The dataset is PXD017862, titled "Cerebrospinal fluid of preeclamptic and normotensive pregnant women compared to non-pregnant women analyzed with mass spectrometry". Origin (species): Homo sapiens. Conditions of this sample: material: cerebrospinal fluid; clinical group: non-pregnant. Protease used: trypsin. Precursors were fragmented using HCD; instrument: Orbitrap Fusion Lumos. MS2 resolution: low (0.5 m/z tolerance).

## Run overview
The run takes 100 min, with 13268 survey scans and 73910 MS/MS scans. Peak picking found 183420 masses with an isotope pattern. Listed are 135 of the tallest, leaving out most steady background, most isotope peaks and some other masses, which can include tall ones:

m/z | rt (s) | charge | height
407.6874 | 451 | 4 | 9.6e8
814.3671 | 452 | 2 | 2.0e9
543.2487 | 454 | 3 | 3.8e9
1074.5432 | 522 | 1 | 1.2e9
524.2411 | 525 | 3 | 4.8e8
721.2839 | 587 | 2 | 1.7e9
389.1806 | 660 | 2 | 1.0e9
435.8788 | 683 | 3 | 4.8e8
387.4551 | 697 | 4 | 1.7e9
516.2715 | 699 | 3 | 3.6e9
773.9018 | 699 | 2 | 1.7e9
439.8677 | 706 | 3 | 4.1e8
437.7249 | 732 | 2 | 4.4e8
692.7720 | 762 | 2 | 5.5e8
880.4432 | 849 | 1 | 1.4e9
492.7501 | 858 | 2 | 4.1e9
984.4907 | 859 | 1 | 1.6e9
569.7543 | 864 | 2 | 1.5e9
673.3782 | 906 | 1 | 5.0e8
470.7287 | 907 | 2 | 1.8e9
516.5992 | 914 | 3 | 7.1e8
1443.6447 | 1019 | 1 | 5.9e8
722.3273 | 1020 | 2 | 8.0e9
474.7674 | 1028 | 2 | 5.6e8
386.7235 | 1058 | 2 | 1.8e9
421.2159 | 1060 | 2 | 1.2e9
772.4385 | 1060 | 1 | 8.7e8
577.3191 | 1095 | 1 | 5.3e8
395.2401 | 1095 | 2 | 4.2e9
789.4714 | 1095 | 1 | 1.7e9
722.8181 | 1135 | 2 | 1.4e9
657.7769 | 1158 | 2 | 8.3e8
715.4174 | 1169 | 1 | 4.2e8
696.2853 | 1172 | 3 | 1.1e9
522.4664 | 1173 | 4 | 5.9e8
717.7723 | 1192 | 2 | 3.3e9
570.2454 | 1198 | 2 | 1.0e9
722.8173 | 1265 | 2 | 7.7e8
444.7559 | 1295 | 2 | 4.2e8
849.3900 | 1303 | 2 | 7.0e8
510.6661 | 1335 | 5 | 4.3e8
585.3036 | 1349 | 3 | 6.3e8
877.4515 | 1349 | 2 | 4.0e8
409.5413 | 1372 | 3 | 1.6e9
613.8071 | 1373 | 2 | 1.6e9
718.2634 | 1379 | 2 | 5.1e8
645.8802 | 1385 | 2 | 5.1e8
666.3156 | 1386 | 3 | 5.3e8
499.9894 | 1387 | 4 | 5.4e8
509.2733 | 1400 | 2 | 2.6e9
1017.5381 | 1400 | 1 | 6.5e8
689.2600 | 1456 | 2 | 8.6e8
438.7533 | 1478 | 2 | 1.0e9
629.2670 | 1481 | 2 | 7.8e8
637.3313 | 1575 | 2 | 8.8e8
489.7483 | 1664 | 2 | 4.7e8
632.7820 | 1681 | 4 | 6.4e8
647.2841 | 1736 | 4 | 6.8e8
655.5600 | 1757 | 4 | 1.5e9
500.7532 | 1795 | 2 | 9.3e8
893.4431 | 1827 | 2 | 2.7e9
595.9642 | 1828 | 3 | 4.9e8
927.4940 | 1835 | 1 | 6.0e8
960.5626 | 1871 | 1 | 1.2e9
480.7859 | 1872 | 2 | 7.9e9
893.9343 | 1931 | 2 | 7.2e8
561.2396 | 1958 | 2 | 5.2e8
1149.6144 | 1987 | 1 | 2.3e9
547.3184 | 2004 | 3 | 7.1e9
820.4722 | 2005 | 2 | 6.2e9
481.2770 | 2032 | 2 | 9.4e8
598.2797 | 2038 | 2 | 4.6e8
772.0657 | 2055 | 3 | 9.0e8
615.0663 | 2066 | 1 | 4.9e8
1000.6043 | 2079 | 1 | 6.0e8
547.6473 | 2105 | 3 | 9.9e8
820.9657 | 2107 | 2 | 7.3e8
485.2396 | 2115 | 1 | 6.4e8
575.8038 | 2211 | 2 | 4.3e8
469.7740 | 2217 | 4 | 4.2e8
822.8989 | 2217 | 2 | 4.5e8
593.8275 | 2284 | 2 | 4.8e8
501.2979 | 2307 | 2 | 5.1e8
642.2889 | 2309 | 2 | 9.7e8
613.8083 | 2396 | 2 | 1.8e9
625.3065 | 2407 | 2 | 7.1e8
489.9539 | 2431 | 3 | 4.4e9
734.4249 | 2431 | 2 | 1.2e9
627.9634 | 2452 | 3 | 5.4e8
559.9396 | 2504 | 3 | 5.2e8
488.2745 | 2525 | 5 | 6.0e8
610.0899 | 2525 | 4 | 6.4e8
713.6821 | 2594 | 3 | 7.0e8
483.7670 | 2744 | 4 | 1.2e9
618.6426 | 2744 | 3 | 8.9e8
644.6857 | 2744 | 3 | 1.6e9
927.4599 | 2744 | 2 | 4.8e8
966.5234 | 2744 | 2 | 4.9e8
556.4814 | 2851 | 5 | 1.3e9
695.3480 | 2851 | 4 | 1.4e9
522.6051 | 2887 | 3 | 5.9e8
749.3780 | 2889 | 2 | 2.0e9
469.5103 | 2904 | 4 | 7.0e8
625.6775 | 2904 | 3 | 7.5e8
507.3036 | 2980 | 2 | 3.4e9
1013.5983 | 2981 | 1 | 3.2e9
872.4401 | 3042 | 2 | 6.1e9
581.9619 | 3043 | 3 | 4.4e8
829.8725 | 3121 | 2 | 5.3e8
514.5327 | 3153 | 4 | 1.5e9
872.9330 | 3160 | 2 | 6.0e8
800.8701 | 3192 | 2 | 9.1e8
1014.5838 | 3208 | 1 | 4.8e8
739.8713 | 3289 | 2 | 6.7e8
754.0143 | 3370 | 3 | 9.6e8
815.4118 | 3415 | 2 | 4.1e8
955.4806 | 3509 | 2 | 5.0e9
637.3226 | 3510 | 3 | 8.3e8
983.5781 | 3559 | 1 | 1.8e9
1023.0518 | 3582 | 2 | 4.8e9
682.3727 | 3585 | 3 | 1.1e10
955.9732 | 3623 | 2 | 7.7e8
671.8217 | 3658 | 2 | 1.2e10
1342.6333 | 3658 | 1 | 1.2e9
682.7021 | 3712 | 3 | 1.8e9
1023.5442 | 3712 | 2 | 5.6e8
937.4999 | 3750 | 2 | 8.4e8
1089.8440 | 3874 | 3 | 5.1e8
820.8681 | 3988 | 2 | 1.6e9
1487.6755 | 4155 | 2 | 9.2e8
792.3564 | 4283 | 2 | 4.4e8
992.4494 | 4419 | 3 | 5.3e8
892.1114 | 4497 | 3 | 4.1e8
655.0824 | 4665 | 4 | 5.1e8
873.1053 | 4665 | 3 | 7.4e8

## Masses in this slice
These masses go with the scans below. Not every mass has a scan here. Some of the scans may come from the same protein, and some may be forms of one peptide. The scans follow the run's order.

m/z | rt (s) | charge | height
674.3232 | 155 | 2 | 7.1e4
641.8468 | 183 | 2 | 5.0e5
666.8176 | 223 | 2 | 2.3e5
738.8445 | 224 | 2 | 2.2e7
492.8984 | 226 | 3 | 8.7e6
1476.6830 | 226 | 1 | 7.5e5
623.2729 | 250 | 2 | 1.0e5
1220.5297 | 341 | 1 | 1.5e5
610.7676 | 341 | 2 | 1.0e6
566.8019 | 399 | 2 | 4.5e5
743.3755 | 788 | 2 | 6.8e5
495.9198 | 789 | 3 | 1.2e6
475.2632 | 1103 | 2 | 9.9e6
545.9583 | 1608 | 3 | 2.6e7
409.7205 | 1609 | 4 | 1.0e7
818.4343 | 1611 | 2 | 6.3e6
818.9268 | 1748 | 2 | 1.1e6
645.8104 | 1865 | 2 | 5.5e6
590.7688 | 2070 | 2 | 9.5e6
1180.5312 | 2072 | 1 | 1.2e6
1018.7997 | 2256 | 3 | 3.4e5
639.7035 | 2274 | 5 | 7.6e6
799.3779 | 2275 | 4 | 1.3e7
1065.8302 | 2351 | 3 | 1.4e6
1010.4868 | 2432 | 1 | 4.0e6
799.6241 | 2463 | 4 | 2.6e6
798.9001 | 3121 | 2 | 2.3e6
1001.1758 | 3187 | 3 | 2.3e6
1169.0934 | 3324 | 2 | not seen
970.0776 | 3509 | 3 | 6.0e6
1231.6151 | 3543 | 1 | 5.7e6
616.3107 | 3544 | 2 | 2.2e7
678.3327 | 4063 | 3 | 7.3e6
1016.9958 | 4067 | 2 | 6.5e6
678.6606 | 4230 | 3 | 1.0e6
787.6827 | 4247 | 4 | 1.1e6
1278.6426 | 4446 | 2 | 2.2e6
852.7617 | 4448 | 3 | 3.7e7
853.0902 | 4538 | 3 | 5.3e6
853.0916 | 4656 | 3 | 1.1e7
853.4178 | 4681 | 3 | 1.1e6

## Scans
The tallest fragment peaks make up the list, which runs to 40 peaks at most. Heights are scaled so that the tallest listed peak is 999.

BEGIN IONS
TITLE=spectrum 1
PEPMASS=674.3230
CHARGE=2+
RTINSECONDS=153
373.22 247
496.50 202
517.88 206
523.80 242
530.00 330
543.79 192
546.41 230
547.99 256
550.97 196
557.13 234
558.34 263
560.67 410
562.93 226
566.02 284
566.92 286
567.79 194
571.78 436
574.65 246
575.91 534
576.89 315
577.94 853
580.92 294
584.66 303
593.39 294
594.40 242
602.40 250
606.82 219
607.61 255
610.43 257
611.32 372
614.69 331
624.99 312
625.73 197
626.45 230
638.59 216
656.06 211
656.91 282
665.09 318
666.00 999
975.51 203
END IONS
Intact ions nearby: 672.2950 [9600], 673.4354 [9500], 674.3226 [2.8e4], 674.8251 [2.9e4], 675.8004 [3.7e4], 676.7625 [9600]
Top hit: unassigned

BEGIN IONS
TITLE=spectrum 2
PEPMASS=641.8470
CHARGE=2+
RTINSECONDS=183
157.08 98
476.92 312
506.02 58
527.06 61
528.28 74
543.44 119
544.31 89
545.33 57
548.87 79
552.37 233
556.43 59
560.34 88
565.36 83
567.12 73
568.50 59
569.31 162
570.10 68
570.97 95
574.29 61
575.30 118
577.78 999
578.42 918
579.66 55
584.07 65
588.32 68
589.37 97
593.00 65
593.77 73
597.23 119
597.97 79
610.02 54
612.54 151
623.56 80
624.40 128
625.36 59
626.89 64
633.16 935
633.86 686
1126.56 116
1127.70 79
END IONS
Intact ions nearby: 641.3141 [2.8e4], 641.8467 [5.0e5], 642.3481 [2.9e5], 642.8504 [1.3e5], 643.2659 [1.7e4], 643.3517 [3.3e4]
Top hit: RPEASSPARPSK - 90%
Annotation: b9++ 476.92 | precursor-H2O++ 633.16 | y11 1126.56 | y11 isotope 1127.70

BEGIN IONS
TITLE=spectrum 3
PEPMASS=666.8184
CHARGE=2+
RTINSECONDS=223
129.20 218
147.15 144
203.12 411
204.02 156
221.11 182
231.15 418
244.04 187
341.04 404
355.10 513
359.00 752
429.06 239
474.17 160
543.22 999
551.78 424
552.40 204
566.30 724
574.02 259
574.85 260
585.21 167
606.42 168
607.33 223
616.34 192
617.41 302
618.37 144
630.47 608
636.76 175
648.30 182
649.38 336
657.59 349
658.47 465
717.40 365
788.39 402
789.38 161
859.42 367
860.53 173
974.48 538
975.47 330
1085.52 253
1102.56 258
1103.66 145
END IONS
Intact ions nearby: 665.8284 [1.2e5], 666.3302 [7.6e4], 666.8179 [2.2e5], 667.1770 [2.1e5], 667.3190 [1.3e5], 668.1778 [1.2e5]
Top hit: TEQDAASPEKEK - 99%
Annotation: y1-H2O 129.20 | y1 147.15 | a2 203.12 | b2 231.15 | b4 474.17 | y10++ 551.78 | y11-H2O++ 607.33 | b6 or y11++ 616.34 | y5 630.47 | precursor-H2O++ 657.59 | y6 717.40 | y7 788.39 | y7 isotope 789.38 | y8 859.42 | y8 isotope 860.53 | y9 974.48 | y9 isotope 975.47 | y10-NH3 1085.52 | y10 1102.56 | y10 isotope 1103.66

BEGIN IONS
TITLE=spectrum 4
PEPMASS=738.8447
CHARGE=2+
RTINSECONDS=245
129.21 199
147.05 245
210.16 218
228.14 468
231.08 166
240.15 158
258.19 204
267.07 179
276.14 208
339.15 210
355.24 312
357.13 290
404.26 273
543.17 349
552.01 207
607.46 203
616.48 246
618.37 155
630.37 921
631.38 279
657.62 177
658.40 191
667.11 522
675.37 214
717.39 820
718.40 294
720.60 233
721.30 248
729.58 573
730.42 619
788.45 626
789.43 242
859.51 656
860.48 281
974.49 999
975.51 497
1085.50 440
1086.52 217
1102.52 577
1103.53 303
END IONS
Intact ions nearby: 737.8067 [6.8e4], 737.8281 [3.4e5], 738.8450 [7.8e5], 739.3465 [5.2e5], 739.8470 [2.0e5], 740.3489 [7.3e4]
Against scan 3, this peptide measures about 144.05 Da heavier. The two peak together, so the shorter may have broken off the longer in the ion source. The peaks in common include that scan's y1, y5, y6, y7, y8, y9, y10 and y10++. Shifted by that mass: scan 3's b4 to 618.37 (b6 here).
Top hit: GSTEQDAASPEKEK - 99%
Annotation: y1-H2O 129.21 | y1 147.05 | b3-H2O 228.14 | y2-H2O 258.19 | y2 276.14 | b4-H2O 357.13 | y3 404.26 | y10++ 552.01 | y11-H2O++ 607.46 | y11++ 616.48 | b6 618.37 | y5 630.37 | y5 isotope 631.38 | y12++ 667.11 | y6 717.39 | y6 isotope 718.40 | precursor-H2O++ 729.58 | y7 788.45 | y7 isotope 789.43 | y8 859.51 | y8 isotope 860.48 | y9 974.49 | y9 isotope 975.51 | y10-NH3 1085.50 | y10-NH3 isotope 1086.52 | y10 1102.52 | y10 isotope 1103.53

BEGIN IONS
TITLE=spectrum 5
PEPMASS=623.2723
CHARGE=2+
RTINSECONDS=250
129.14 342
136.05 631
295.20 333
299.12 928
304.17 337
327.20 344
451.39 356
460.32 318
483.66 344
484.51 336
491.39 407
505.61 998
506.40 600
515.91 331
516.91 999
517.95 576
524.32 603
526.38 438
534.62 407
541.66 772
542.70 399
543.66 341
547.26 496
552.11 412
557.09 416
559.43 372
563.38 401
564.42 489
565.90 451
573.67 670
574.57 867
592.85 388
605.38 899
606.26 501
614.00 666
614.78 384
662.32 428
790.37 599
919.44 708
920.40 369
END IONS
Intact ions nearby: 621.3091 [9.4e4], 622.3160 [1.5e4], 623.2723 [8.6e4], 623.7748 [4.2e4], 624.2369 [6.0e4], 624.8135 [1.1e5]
Top hit: YYEKDQ(deam)NER - 60%; alternatively YYEKDQN(deam)ER - 40%
Annotation under the best match: a2 299.12 | y2 304.17 | b2 327.20 | y7++ 460.32 | y4 547.26 | precursor-H2O++ 614.00 | y5 662.32 | y6 790.37 | y7 919.44 | y7 isotope 920.40

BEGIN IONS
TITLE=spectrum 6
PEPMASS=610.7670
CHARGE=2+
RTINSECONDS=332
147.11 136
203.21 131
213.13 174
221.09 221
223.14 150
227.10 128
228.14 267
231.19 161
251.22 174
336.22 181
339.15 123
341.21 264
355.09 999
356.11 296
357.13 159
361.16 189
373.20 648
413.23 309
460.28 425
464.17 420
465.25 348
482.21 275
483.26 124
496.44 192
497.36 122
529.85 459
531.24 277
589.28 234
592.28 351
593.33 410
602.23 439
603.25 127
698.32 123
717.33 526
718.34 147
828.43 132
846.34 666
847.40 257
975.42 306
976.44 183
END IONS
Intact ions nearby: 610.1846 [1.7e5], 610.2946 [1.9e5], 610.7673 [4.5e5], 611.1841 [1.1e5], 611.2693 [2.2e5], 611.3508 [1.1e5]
Top hit: GSTEQ(deam)DAASPEK - 98%
Annotation: y1 147.11 | b3-H2O 228.14 | y3 373.20 | y4 460.28 | y5 531.24 | y7 717.33 | y7 isotope 718.34 | y8-H2O 828.43 | y8 846.34 | y8 isotope 847.40 | y9 975.42 | y9 isotope 976.44

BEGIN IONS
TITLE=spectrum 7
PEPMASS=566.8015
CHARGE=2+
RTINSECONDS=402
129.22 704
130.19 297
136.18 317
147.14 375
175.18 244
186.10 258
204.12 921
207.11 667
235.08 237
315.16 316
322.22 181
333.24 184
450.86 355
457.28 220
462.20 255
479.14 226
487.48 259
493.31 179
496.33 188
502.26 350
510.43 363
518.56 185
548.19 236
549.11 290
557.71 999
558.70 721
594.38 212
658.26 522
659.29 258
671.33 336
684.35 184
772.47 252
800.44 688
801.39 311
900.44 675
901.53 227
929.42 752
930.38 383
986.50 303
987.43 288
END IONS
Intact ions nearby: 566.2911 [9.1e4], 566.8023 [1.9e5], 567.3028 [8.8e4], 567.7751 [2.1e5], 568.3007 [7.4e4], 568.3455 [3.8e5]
Top hit: SRVNTLEEGK - 99%
Annotation: y1 147.14 | y2-H2O 186.10 | y2 204.12 | a3 315.16 | y3 333.24 | b4 457.28 | y4 462.20 | precursor-H2O++ 557.71 | b6 671.33 | a7 or y7-H2O 772.47 | b7 800.44 | b7 isotope 801.39 | b8 929.42 | b8 isotope 930.38 | b9 986.50

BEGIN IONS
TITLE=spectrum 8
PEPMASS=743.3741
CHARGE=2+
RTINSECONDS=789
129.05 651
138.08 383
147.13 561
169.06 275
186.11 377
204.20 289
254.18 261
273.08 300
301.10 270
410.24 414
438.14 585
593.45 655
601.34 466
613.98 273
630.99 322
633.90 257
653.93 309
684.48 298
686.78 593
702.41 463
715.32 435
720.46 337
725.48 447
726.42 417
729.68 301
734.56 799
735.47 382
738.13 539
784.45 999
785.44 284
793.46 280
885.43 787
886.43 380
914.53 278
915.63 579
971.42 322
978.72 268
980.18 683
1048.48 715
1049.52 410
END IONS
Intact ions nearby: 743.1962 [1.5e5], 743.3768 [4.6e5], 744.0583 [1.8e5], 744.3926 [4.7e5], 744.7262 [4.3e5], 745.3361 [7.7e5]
Top hit: GSGVHYTPQQNGLK - 99%
Annotation: y1-H2O 129.05 | y1 147.13 | b4 301.10 | b5 438.14 | y10++ 593.45 | b6 601.34 | b12++ 613.98 | y11-H2O++ 633.90 | b7-H2O 684.48 | b7 702.41 | precursor-H2O++ 734.56 | y7 784.45 | y7 isotope 785.44 | y8 885.43 | y8 isotope 886.43 | y9 1048.48 | y9 isotope 1049.52

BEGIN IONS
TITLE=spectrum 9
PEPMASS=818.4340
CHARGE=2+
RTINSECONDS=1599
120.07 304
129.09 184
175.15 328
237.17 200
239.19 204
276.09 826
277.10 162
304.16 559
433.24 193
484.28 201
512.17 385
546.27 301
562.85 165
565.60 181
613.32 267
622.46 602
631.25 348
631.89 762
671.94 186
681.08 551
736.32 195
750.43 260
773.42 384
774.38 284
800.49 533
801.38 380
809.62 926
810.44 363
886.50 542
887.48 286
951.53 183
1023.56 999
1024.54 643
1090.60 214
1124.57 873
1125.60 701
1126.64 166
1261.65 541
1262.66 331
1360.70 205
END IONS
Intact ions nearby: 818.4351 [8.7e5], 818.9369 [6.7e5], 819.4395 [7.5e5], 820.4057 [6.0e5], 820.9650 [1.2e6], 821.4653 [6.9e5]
Top hit: FQVHTHLQVIEER - 99%
Annotation: y1 175.15 | b2 276.09 | y2 304.16 | y3 433.24 | a4 484.28 | b4 512.17 | y4 546.27 | y9++ 562.85 | b5 613.32 | y10++ 631.25 | y11-H2O++ 671.94 | y11++ 681.08 | b6 750.43 | y6 773.42 | precursor-H2O++ 809.62 | y7 886.50 | y7 isotope 887.48 | y8 1023.56 | y8 isotope 1024.54 | b9 1090.60 | y9 1124.57 | y9 isotope 1125.60 | y10 1261.65 | y10 isotope 1262.66 | y11 1360.70

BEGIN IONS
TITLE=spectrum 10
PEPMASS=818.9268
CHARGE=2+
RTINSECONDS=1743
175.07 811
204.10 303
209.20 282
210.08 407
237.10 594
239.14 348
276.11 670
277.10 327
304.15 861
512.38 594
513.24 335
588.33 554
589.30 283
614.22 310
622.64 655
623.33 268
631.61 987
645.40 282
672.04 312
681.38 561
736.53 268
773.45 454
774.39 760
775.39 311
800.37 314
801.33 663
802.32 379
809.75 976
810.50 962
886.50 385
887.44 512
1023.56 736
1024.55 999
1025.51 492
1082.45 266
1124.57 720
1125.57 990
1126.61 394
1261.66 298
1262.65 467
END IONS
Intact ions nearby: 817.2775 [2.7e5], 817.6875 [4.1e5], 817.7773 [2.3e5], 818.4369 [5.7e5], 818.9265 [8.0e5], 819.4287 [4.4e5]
Top hit: FQ(deam)VHTHLQVIEER - 45%; alternatively FQVHTHLQ(deam)VIEER - 25%
Annotation under the best match: y1 175.07 | y2 304.15 | y8++ 512.38 | b5 614.22 | y10++ 631.61 | y5 645.40 | y12-H2O++ 736.53 | y6 773.45 | precursor-H2O++ 809.75 | y7 886.50 | y8 1023.56 | y9 1124.57 | y10 1261.66

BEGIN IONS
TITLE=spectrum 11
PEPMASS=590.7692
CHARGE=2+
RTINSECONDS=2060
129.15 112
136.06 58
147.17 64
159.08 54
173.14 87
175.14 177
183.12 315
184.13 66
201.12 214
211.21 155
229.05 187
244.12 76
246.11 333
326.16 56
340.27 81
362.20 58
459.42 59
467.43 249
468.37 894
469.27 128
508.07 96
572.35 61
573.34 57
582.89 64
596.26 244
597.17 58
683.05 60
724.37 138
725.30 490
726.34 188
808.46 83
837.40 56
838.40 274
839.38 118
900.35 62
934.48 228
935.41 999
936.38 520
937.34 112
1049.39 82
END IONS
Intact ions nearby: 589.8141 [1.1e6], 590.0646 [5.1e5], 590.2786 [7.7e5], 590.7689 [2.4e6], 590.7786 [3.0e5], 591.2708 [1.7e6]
Top hit: MNPLEQ(deam)YER - 99%
Annotation: imm. Y 136.06 | y1 175.14 | b2-NH3 229.05 | b2 246.11 | b3-NH3 326.16 | y7-H2O++ 459.42 | y7++ 468.37 | y4 596.26 | y4 isotope 597.17 | y5 725.30 | y5 isotope 726.34 | y6 838.40 | y6 isotope 839.38 | y7 935.41 | y7 isotope 936.38 | y8 1049.39

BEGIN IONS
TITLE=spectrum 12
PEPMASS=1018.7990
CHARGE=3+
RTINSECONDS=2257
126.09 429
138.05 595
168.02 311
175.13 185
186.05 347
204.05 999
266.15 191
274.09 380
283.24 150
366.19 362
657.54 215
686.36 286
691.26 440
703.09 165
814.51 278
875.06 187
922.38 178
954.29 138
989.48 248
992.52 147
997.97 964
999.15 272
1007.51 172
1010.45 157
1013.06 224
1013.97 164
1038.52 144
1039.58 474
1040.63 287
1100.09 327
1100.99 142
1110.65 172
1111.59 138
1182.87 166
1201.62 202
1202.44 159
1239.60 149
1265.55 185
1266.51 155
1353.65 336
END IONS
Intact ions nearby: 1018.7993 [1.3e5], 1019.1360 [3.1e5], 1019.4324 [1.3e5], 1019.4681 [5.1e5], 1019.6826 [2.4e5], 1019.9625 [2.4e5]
Top hit: HQEAQEAC(cam)SSQGLILHGSGM(ox)LLPC(cam)GSDR - 90%
Annotation: y1 175.13 | b2 266.15 | b12++ 657.54 | y6 691.26 | b8 954.29 | y19++ 1007.51 | precursor-H2O+++ 1013.06 | b22++ 1182.87 | b11-NH3 1239.60 | y12 1265.55 | y12 isotope 1266.51

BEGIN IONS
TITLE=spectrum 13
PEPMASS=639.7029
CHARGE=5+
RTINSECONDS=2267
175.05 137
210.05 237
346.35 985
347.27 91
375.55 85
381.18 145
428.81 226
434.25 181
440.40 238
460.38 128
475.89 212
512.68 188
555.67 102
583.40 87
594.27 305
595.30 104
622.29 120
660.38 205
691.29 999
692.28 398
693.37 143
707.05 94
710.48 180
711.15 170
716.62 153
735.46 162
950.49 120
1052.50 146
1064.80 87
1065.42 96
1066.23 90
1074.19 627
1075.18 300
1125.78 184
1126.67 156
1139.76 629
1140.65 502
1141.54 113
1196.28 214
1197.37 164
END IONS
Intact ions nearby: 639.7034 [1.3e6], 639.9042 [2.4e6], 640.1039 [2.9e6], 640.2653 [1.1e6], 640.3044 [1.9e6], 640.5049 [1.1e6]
Top hit: RHQEAQEAC(cam)SSQGLILHGSGMLLPC(cam)GSDR - 99%
Annotation: y1 175.05 | y6++ 346.35 | y4 434.25 | b7++ 440.40 | b8++ 475.89 | b9++ 555.67 | y5 594.27 | y5 isotope 595.30 | b5 622.29 | y6 691.29 | y6 isotope 692.28 | b12++ 707.05 | b20+++ 716.62 | b13++ 735.46 | b8 950.49 | b20++ 1074.19 | b21++ 1139.76 | b22++ 1196.28

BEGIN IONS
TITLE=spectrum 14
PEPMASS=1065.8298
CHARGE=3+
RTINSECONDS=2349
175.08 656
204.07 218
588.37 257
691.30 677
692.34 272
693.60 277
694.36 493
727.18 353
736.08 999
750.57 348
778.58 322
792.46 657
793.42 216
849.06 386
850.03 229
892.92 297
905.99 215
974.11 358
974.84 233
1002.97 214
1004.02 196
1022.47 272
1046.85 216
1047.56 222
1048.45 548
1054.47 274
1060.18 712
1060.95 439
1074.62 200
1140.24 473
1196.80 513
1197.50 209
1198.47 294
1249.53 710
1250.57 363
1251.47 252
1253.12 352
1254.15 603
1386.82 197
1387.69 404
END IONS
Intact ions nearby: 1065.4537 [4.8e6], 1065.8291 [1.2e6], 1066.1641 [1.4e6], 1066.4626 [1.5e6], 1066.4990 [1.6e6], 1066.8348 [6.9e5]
Top hit: RHQEAQEAC(cam)SSQ(deam)GLILHGSGMLLPC(cam)GSDR - 40%; alternatively RHQEAQ(deam)EAC(cam)SSQGLILHGSGMLLPC(cam)GSDR - 30%; alternatively RHQ(deam)EAQEAC(cam)SSQGLILHGSGMLLPC(cam)GSDR - 20%
Annotation under the best match: y1 175.08 | y6 691.30 | y6 isotope 692.34 | b13++ 736.08 | y14++ 750.57 | b14++ 792.46 | b15++ 849.06 | b17++ 974.11 | b18++ 1002.97 | y9 1048.45 | precursor-H2O+++ 1060.18 | b20++ 1074.62 | b21++ 1140.24 | b22++ 1196.80 | b10 1197.50 | y12 1249.53 | y12 isotope 1250.57 | b23++ 1253.12 | y26++ 1387.69

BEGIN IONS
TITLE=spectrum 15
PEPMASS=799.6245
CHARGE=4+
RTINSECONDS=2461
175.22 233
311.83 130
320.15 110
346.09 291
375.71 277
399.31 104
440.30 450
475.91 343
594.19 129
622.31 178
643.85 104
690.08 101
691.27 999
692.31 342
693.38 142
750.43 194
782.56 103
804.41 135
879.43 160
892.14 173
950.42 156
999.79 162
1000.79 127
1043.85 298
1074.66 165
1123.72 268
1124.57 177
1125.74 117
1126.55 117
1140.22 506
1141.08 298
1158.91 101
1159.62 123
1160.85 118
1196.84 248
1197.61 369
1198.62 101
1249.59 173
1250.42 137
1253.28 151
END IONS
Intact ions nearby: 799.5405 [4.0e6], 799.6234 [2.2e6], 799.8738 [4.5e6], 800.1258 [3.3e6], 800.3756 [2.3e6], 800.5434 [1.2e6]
Relative to scan 13, this peptide measures about 0.99 Da heavier. Recurring here: that scan's b8, b8++, b20++, b21++, y1, y5, y6 and y6++.
Top hit: RHQEAQEAC(cam)SSQ(deam)GLILHGSGMLLPC(cam)GSDR - 85%
Annotation: y1 175.22 | b5++ 311.83 | y6++ 346.09 | b6++ 375.71 | b7++ 440.30 | b8++ 475.91 | y5 594.19 | b5 622.31 | y6 691.27 | y6 isotope 692.31 | b6 750.43 | y7 804.41 | b7 879.43 | y17++ 892.14 | b8 950.42 | y20++ 1043.85 | b20++ 1074.66 | y21++ 1123.72 | b21++ 1140.22 | y22++ 1158.91 | b22++ 1196.84 | b10 1197.61 | b10 isotope 1198.62 | y12 1249.59 | y12 isotope 1250.42 | b23++ 1253.28

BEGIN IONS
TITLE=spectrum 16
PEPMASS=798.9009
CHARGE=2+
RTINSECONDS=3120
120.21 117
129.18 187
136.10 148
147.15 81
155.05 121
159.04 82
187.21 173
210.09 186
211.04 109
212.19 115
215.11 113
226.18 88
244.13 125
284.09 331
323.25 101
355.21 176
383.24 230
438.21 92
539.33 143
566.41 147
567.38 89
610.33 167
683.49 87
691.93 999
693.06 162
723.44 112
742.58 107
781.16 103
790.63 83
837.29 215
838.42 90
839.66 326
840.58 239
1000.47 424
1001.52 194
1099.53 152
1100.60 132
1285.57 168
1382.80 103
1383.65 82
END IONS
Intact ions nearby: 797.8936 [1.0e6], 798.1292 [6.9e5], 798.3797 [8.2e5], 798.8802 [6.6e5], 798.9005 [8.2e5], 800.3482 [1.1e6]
Top hit: LTPGEVYNLATCSTK - 99%
Annotation: y1-H2O 129.18 | imm. Y 136.10 | y1 147.15 | a2 187.21 | b2 215.11 | a3 284.09 | y4 438.21 | y5 539.33 | y6 610.33 | y13++ 691.93 | y7 723.44 | y14++ 742.58 | y8 837.29 | y8 isotope 838.42 | y9 1000.47 | y9 isotope 1001.52 | y10 1099.53 | y10 isotope 1100.60 | y12 1285.57 | y13 1382.80 | y13 isotope 1383.65

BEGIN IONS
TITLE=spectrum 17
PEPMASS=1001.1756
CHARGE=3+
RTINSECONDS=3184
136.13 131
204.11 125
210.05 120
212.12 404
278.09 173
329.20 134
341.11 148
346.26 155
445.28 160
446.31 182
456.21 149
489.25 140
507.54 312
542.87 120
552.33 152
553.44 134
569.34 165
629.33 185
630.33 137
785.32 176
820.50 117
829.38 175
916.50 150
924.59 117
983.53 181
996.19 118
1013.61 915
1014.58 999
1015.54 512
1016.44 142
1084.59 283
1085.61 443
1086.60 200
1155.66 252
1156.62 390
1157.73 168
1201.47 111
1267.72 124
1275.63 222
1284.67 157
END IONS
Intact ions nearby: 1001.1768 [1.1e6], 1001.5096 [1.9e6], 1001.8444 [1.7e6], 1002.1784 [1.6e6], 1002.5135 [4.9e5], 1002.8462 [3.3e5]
Top hit: YNPNPDQSVSVTVTTNQ(deam)AAPSSIALVQAK - 35%; alternatively YNPNPDQ(deam)SVSVTVTTNQAAPSSIALVQAK - 15%; alternatively YNPNPDQSVSVTVTTN(deam)QAAPSSIALVQAK - 10%; alternatively YNPNPDQSVSVTVTTNQAAPSSIALVQAK picked at isotope +1 - 5%
Annotation under the best match: imm. Y 136.13 | b2 278.09 | y3-NH3 329.20 | y3 346.26 | y4 445.28 | b4 489.25 | y10++ 507.54 | y11++ 542.87 | y6 629.33 | b7 829.38 | y9 916.50 | y10 1013.61 | y11 1084.59 | y12 1155.66 | b11 1201.47 | y13-NH3 1267.72 | y13 1284.67

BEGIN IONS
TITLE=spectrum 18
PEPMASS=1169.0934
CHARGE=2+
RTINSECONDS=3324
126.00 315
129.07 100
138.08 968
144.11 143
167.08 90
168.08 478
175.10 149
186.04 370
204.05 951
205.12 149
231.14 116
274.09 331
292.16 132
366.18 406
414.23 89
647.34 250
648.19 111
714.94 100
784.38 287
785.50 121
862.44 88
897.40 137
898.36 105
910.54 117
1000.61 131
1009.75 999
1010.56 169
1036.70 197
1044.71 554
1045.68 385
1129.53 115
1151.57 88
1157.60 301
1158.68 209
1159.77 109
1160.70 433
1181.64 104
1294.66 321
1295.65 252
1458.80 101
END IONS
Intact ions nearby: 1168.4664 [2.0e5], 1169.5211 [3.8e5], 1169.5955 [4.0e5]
Top hit: FTAPTSQFYHLFLHGNSLTR - 90%
Annotation: y1 175.10 | b2-H2O 231.14 | a3 292.16 | y6 647.34 | y6 isotope 648.19 | y7 784.38 | y7 isotope 785.50 | b8-H2O 862.44 | y8 897.40 | y15++ 910.54 | y17-H2O++ 1000.61 | y17++ 1009.75 | y9 1044.71 | y9 isotope 1045.68 | y10 1157.60 | y10 isotope 1158.68 | y11 1294.66 | y11 isotope 1295.65

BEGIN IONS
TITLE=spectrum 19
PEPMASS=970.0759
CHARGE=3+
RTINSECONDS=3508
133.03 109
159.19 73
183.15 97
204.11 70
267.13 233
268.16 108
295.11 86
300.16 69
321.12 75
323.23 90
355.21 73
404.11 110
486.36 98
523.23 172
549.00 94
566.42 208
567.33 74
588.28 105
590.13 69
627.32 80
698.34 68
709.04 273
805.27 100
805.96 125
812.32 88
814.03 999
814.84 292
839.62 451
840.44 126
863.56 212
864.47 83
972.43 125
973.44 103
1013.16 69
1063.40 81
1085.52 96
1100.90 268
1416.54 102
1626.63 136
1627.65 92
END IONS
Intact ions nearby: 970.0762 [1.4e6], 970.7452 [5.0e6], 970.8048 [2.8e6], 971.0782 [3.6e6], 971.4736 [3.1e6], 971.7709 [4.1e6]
Top hit: MYC(cam)GADGEWLVPIGNC(cam)LC(cam)NAGHEER - 90%
Annotation: imm. W 159.19 | a2 267.13 | b2 295.11 | y5 627.32 | y12++ 709.04 | y14-H2O++ or y14-NH3++ 805.27 | y7 812.32 | y14++ 814.03 | y15++ 863.56 | y8 972.43 | y17++ 1013.16 | y9 1085.52 | y12 1416.54 | y14 1626.63 | y14 isotope 1627.65

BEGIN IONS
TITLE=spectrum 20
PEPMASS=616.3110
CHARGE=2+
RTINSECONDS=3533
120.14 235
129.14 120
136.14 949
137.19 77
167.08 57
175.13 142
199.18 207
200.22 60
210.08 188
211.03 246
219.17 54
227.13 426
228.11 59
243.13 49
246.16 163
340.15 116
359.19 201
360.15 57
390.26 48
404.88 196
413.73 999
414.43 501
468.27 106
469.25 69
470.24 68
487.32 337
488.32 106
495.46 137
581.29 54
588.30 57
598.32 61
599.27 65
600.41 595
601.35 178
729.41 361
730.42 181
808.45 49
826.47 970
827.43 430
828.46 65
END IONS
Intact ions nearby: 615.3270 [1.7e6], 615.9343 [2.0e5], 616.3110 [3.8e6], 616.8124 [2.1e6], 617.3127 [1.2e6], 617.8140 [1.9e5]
Top hit: (pyro)-QMYPELQIAR - 99%
Annotation: imm. Y 136.14 | y1 175.13 | b2 243.13 | y2 246.16 | y3 359.19 | y3 isotope 360.15 | y7-H2O++ 404.88 | y7++ 413.73 | y4 487.32 | y4 isotope 488.32 | y8++ 495.46 | y5 600.41 | y5 isotope 601.35 | y6 729.41 | y6 isotope 730.42 | y7-H2O 808.45 | y7 826.47 | y7 isotope 827.43

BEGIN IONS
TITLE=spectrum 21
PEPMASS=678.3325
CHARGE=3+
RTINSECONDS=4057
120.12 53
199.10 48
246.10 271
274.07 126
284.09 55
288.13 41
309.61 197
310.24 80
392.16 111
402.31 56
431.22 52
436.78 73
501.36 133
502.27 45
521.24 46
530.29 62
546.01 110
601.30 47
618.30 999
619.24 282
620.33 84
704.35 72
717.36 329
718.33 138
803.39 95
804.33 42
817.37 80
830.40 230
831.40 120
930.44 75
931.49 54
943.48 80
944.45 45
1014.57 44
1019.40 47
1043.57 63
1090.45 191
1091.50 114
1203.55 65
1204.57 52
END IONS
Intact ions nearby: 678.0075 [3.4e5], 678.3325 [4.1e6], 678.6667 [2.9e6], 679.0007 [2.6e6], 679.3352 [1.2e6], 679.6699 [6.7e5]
Top hit: C(cam)LPGEFVSEALLVPEGC(cam)R - 99%
Annotation: imm. F 120.12 | a2 246.10 | b2 274.07 | y5++ 309.61 | y3 392.16 | b7++ 402.31 | b9-H2O++ 501.36 | y4 521.24 | b10++ 546.01 | y5-NH3 601.30 | y5 618.30 | y5 isotope 619.24 | b6 704.35 | y6 717.36 | y6 isotope 718.33 | b7 or y14++ 803.39 | y7 830.40 | y7 isotope 831.40 | b17++ 930.44 | y8 943.48 | y8 isotope 944.45 | y9 1014.57 | b9 1019.40 | b10 1090.45 | b10 isotope 1091.50 | b11 1203.55 | b11 isotope 1204.57

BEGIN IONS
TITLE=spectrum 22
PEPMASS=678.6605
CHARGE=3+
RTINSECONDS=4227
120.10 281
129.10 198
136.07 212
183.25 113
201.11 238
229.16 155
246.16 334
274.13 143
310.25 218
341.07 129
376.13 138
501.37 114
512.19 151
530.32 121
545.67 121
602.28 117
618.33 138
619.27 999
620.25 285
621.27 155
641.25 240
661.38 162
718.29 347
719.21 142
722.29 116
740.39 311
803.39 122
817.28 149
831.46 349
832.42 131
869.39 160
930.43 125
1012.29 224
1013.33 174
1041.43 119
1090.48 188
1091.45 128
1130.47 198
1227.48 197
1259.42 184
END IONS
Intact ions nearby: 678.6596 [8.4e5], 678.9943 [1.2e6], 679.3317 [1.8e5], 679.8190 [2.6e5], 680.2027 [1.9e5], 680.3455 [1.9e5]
Top hit: C(cam)LPGEFVSEALLVPEGC(cam)R(cit) - 30%
Annotation: imm. F 120.10 | a2 246.16 | b2 274.13 | y5++ 310.25 | y3-NH3 376.13 | b9-H2O++ 501.37 | b10++ 545.67 | b11++ or y5-NH3 602.28 | y5 619.27 | y5 isotope 620.25 | y6 718.29 | y6 isotope 719.21 | b7 803.39 | y7 831.46 | b17++ 930.43 | b10 1090.48 | b10 isotope 1091.45

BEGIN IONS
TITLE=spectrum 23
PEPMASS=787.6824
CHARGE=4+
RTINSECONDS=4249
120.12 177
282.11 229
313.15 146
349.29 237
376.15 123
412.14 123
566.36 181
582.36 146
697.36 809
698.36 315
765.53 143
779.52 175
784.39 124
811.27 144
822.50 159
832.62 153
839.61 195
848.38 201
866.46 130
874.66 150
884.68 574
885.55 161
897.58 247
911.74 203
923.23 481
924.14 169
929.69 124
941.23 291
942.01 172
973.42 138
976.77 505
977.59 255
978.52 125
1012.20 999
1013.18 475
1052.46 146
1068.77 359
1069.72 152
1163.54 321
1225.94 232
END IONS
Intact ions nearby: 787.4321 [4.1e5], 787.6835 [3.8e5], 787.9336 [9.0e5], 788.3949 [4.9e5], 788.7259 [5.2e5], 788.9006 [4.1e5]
Top hit: VIALINDQRRAALEGFLAALQADPPQAER picked at isotope +1 - 90%
Annotation: imm. F 120.12 | y6++ 349.29 | y5-H2O 582.36 | y6 697.36 | y6 isotope 698.36 | b15++ 811.27 | y8-NH3 866.46 | b16++ 884.68 | b17++ 941.23 | b18++ 976.77 | b19++ 1012.20 | b20++ 1068.77 | b23++ 1225.94

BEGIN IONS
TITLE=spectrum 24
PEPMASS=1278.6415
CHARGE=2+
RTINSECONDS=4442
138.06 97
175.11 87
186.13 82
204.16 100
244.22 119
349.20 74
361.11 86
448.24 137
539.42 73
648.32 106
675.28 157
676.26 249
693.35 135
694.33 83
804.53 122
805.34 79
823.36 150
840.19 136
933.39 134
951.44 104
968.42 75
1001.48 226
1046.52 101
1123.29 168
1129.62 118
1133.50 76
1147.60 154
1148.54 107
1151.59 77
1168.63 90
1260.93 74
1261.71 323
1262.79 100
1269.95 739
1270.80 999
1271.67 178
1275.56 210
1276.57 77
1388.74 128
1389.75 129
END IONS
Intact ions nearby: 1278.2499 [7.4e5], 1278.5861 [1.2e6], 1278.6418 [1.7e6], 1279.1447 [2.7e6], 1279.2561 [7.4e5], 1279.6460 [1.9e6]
Top hit: QALNEHFQSILQTLEEQVSGER - 99%
Annotation: y1 175.11 | y3 361.11 | y4 448.24 | b5-NH3 539.42 | y6 or b6-H2O 675.28 | b6-NH3 676.26 | b6 693.35 | y7 804.53 | y7 isotope 805.34 | b7-NH3 823.36 | y8 933.39 | b8-NH3 951.44 | b8 968.42 | y17++ 1001.48 | y9 1046.52 | y10-H2O 1129.62 | y10 1147.60 | y10 isotope 1148.54 | b10-NH3 1151.59 | b10 1168.63 | precursor-H2O++ 1269.95 | y11 1275.56 | y11 isotope 1276.57 | y12 1388.74 | y12 isotope 1389.75

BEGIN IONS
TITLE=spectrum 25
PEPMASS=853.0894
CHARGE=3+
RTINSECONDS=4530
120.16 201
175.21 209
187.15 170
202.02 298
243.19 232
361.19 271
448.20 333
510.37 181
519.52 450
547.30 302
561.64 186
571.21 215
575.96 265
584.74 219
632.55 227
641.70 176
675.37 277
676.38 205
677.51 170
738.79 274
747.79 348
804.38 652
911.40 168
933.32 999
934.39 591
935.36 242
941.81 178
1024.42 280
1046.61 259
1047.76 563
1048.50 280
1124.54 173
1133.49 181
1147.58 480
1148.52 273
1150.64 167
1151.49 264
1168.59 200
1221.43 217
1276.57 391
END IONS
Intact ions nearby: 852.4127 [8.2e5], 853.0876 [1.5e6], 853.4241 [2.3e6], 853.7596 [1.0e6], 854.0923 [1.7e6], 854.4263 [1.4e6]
Top hit: QALNEHFQSILQ(deam)TLEEQVSGER - 40%
Annotation: imm. F 120.16 | y1 175.21 | y3 361.19 | y4 448.20 | y5 547.30 | b10++ 584.74 | b11-H2O++ 632.55 | b11++ 641.70 | y6 675.37 | y7 804.38 | y8 or y16++ 933.32 | b16++ 941.81 | y9 1046.61 | y10 1147.58 | y10 isotope 1148.52 | b10-H2O 1150.64 | b10-NH3 1151.49 | b10 1168.59 | y11 1276.57

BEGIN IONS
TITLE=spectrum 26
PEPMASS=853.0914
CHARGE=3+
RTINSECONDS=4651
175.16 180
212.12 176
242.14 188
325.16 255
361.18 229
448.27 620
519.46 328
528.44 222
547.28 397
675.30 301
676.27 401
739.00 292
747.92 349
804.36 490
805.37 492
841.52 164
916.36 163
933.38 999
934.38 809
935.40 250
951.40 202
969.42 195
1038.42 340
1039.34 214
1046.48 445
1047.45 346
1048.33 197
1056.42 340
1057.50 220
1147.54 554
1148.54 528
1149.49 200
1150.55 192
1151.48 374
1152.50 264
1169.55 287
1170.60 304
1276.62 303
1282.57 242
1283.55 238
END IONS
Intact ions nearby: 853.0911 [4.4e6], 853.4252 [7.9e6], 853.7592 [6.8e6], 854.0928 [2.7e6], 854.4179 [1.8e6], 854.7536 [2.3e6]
Against scan 24, the neutral mass is about 0.98 Da heavier. Recurring here: scan 24's y1, y3, y4, y7, y8, y9 and y10.
Top hit: Q(deam)ALNEHFQSILQTLEEQVSGER - 75%; alternatively QALN(deam)EHFQSILQTLEEQVSGER - 10%; alternatively QALNEHFQ(deam)SILQTLEEQVSGER - 10%
Annotation under the best match: y1 175.16 | y3 361.18 | y4 448.27 | y5 547.28 | y6 675.30 | b6-H2O 676.27 | y7 804.36 | y8-NH3 916.36 | y8 933.38 | b8-H2O 951.40 | b8 969.42 | b9-H2O 1038.42 | b9-H2O isotope 1039.34 | y9 1046.48 | y9 isotope 1047.45 | b9 1056.42 | b9 isotope 1057.50 | y10 1147.54 | b10-H2O 1151.48 | b10 1169.55 | b11 1282.57 | b11 isotope 1283.55

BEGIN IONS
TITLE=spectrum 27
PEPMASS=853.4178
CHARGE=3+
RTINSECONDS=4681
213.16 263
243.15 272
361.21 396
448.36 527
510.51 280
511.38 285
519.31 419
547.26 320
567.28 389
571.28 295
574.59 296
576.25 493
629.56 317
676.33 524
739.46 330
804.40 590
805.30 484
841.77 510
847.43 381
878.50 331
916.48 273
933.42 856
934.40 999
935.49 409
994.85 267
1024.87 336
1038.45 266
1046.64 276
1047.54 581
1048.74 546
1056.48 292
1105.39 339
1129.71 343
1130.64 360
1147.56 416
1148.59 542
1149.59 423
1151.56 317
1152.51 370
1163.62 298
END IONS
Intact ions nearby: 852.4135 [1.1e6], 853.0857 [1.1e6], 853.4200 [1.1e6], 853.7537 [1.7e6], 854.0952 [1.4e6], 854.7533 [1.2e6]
Top hit: Q(deam)ALNEHFQSILQTLEEQ(deam)VSGER - 40%; alternatively QALNEHFQ(deam)SILQTLEEQ(deam)VSGER - 30%; alternatively QALN(deam)EHFQSILQTLEEQ(deam)VSGER - 10%; alternatively Q(deam)ALNEHFQSILQ(deam)TLEEQVSGER - 10%
Annotation under the best match: y3 361.21 | y4 448.36 | y5 547.26 | y6 676.33 | precursor-H2O+++ 847.43 | y8-H2O 916.48 | y8 934.40 | y8 isotope 935.49 | b9-H2O 1038.45 | y9 1047.54 | b9 1056.48 | y10 1148.59 | y10 isotope 1149.59 | b10-H2O 1151.56 | b10-NH3 1152.51

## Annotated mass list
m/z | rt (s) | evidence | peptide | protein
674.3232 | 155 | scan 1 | no label | -
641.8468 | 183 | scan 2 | RPEASSPARPSK | PTPRN2
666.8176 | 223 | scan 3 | TEQDAASPEKEK | APLP1
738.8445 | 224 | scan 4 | GSTEQDAASPEKEK | APLP1
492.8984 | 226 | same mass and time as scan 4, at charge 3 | GSTEQDAASPEKEK | APLP1
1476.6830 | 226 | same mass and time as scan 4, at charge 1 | GSTEQDAASPEKEK | APLP1
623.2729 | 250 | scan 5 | YYEKDQ(deam)NER (site uncertain) | EPHA4
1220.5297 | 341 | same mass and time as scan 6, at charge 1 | GSTEQ(deam)DAASPEK | APLP1
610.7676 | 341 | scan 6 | GSTEQ(deam)DAASPEK | APLP1
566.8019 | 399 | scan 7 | SRVNTLEEGK | NPTX1
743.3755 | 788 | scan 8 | GSGVHYTPQQNGLK | EPHA4
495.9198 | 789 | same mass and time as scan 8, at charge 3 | GSGVHYTPQQNGLK | EPHA4
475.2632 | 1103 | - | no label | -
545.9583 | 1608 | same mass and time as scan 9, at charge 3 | FQVHTHLQVIEER | APLP1
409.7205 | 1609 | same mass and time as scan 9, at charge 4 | FQVHTHLQVIEER | APLP1
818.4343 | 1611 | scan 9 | FQVHTHLQVIEER | APLP1
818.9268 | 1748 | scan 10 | FQ(deam)VHTHLQVIEER (only a guess) | APLP1, if the peptide is right
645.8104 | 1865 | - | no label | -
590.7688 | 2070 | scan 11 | MNPLEQ(deam)YER | APLP1
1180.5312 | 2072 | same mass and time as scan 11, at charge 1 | MNPLEQ(deam)YER | APLP1
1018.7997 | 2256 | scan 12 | HQEAQEAC(cam)SSQGLILHGSGM(ox)LLPC(cam)GSDR | APLP1
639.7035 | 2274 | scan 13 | RHQEAQEAC(cam)SSQGLILHGSGMLLPC(cam)GSDR | APLP1
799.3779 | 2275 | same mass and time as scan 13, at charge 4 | RHQEAQEAC(cam)SSQGLILHGSGMLLPC(cam)GSDR | APLP1
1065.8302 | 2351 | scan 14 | RHQEAQEAC(cam)SSQ(deam)GLILHGSGMLLPC(cam)GSDR (site uncertain) | APLP1
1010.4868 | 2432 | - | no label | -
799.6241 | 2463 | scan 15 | RHQEAQEAC(cam)SSQ(deam)GLILHGSGMLLPC(cam)GSDR | APLP1
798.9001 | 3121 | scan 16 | LTPGEVYNLATCSTK | NPTX1
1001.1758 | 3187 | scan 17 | YNPNPDQSVSVTVTTNQ(deam)AAPSSIALVQAK (only a guess) | EPHA4, if the peptide is right
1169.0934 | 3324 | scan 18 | FTAPTSQFYHLFLHGNSLTR | SLITRK1
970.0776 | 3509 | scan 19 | MYC(cam)GADGEWLVPIGNC(cam)LC(cam)NAGHEER | EPHA4
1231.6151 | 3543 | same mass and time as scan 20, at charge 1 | (pyro)-QMYPELQIAR | APLP1
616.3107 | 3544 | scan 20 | (pyro)-QMYPELQIAR | APLP1
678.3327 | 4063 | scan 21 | C(cam)LPGEFVSEALLVPEGC(cam)R | APLP1
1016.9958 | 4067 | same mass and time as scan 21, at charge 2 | C(cam)LPGEFVSEALLVPEGC(cam)R | APLP1
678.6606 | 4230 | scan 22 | C(cam)LPGEFVSEALLVPEGC(cam)R(cit) (only a guess) | APLP1, if the peptide is right
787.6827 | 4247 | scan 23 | VIALINDQRRAALEGFLAALQADPPQAER picked at isotope +1 | APLP1
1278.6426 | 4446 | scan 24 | QALNEHFQSILQTLEEQVSGER | APLP1
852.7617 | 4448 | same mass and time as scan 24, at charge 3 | QALNEHFQSILQTLEEQVSGER | APLP1
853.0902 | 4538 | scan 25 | QALNEHFQSILQ(deam)TLEEQVSGER (only a guess) | APLP1, if the peptide is right
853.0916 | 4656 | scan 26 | Q(deam)ALNEHFQSILQTLEEQVSGER (site uncertain) | APLP1
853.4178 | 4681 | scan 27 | Q(deam)ALNEHFQSILQTLEEQ(deam)VSGER (site uncertain) | APLP1

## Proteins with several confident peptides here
- Scans 3, 4, 6, 9, 11, 12, 13, 14, 15, 20, 21, 23, 24, 26 and 27: 11 peptides of Amyloid beta precursor like protein 1 (APLP1, P51693). These scans cover residues 97-106, 140-157, 173-201, 348-369, 380-408, 447-459 and 526-548 of its 650 residues. Scans 10, 22 and 25 may belong here too.
- Scans 5, 8 and 19: 3 peptides of Ephrin type-A receptor 4 (EPHA4, P54764). These scans cover residues 245-269, 381-394 and 478-486 of its 986 residues. Scan 17 may belong here too.
- Scans 7 and 16: 2 peptides of Neuronal pentraxin-1 (NPTX1, Q15818). These scans cover residues 179-188 and 386-400 of its 432 residues.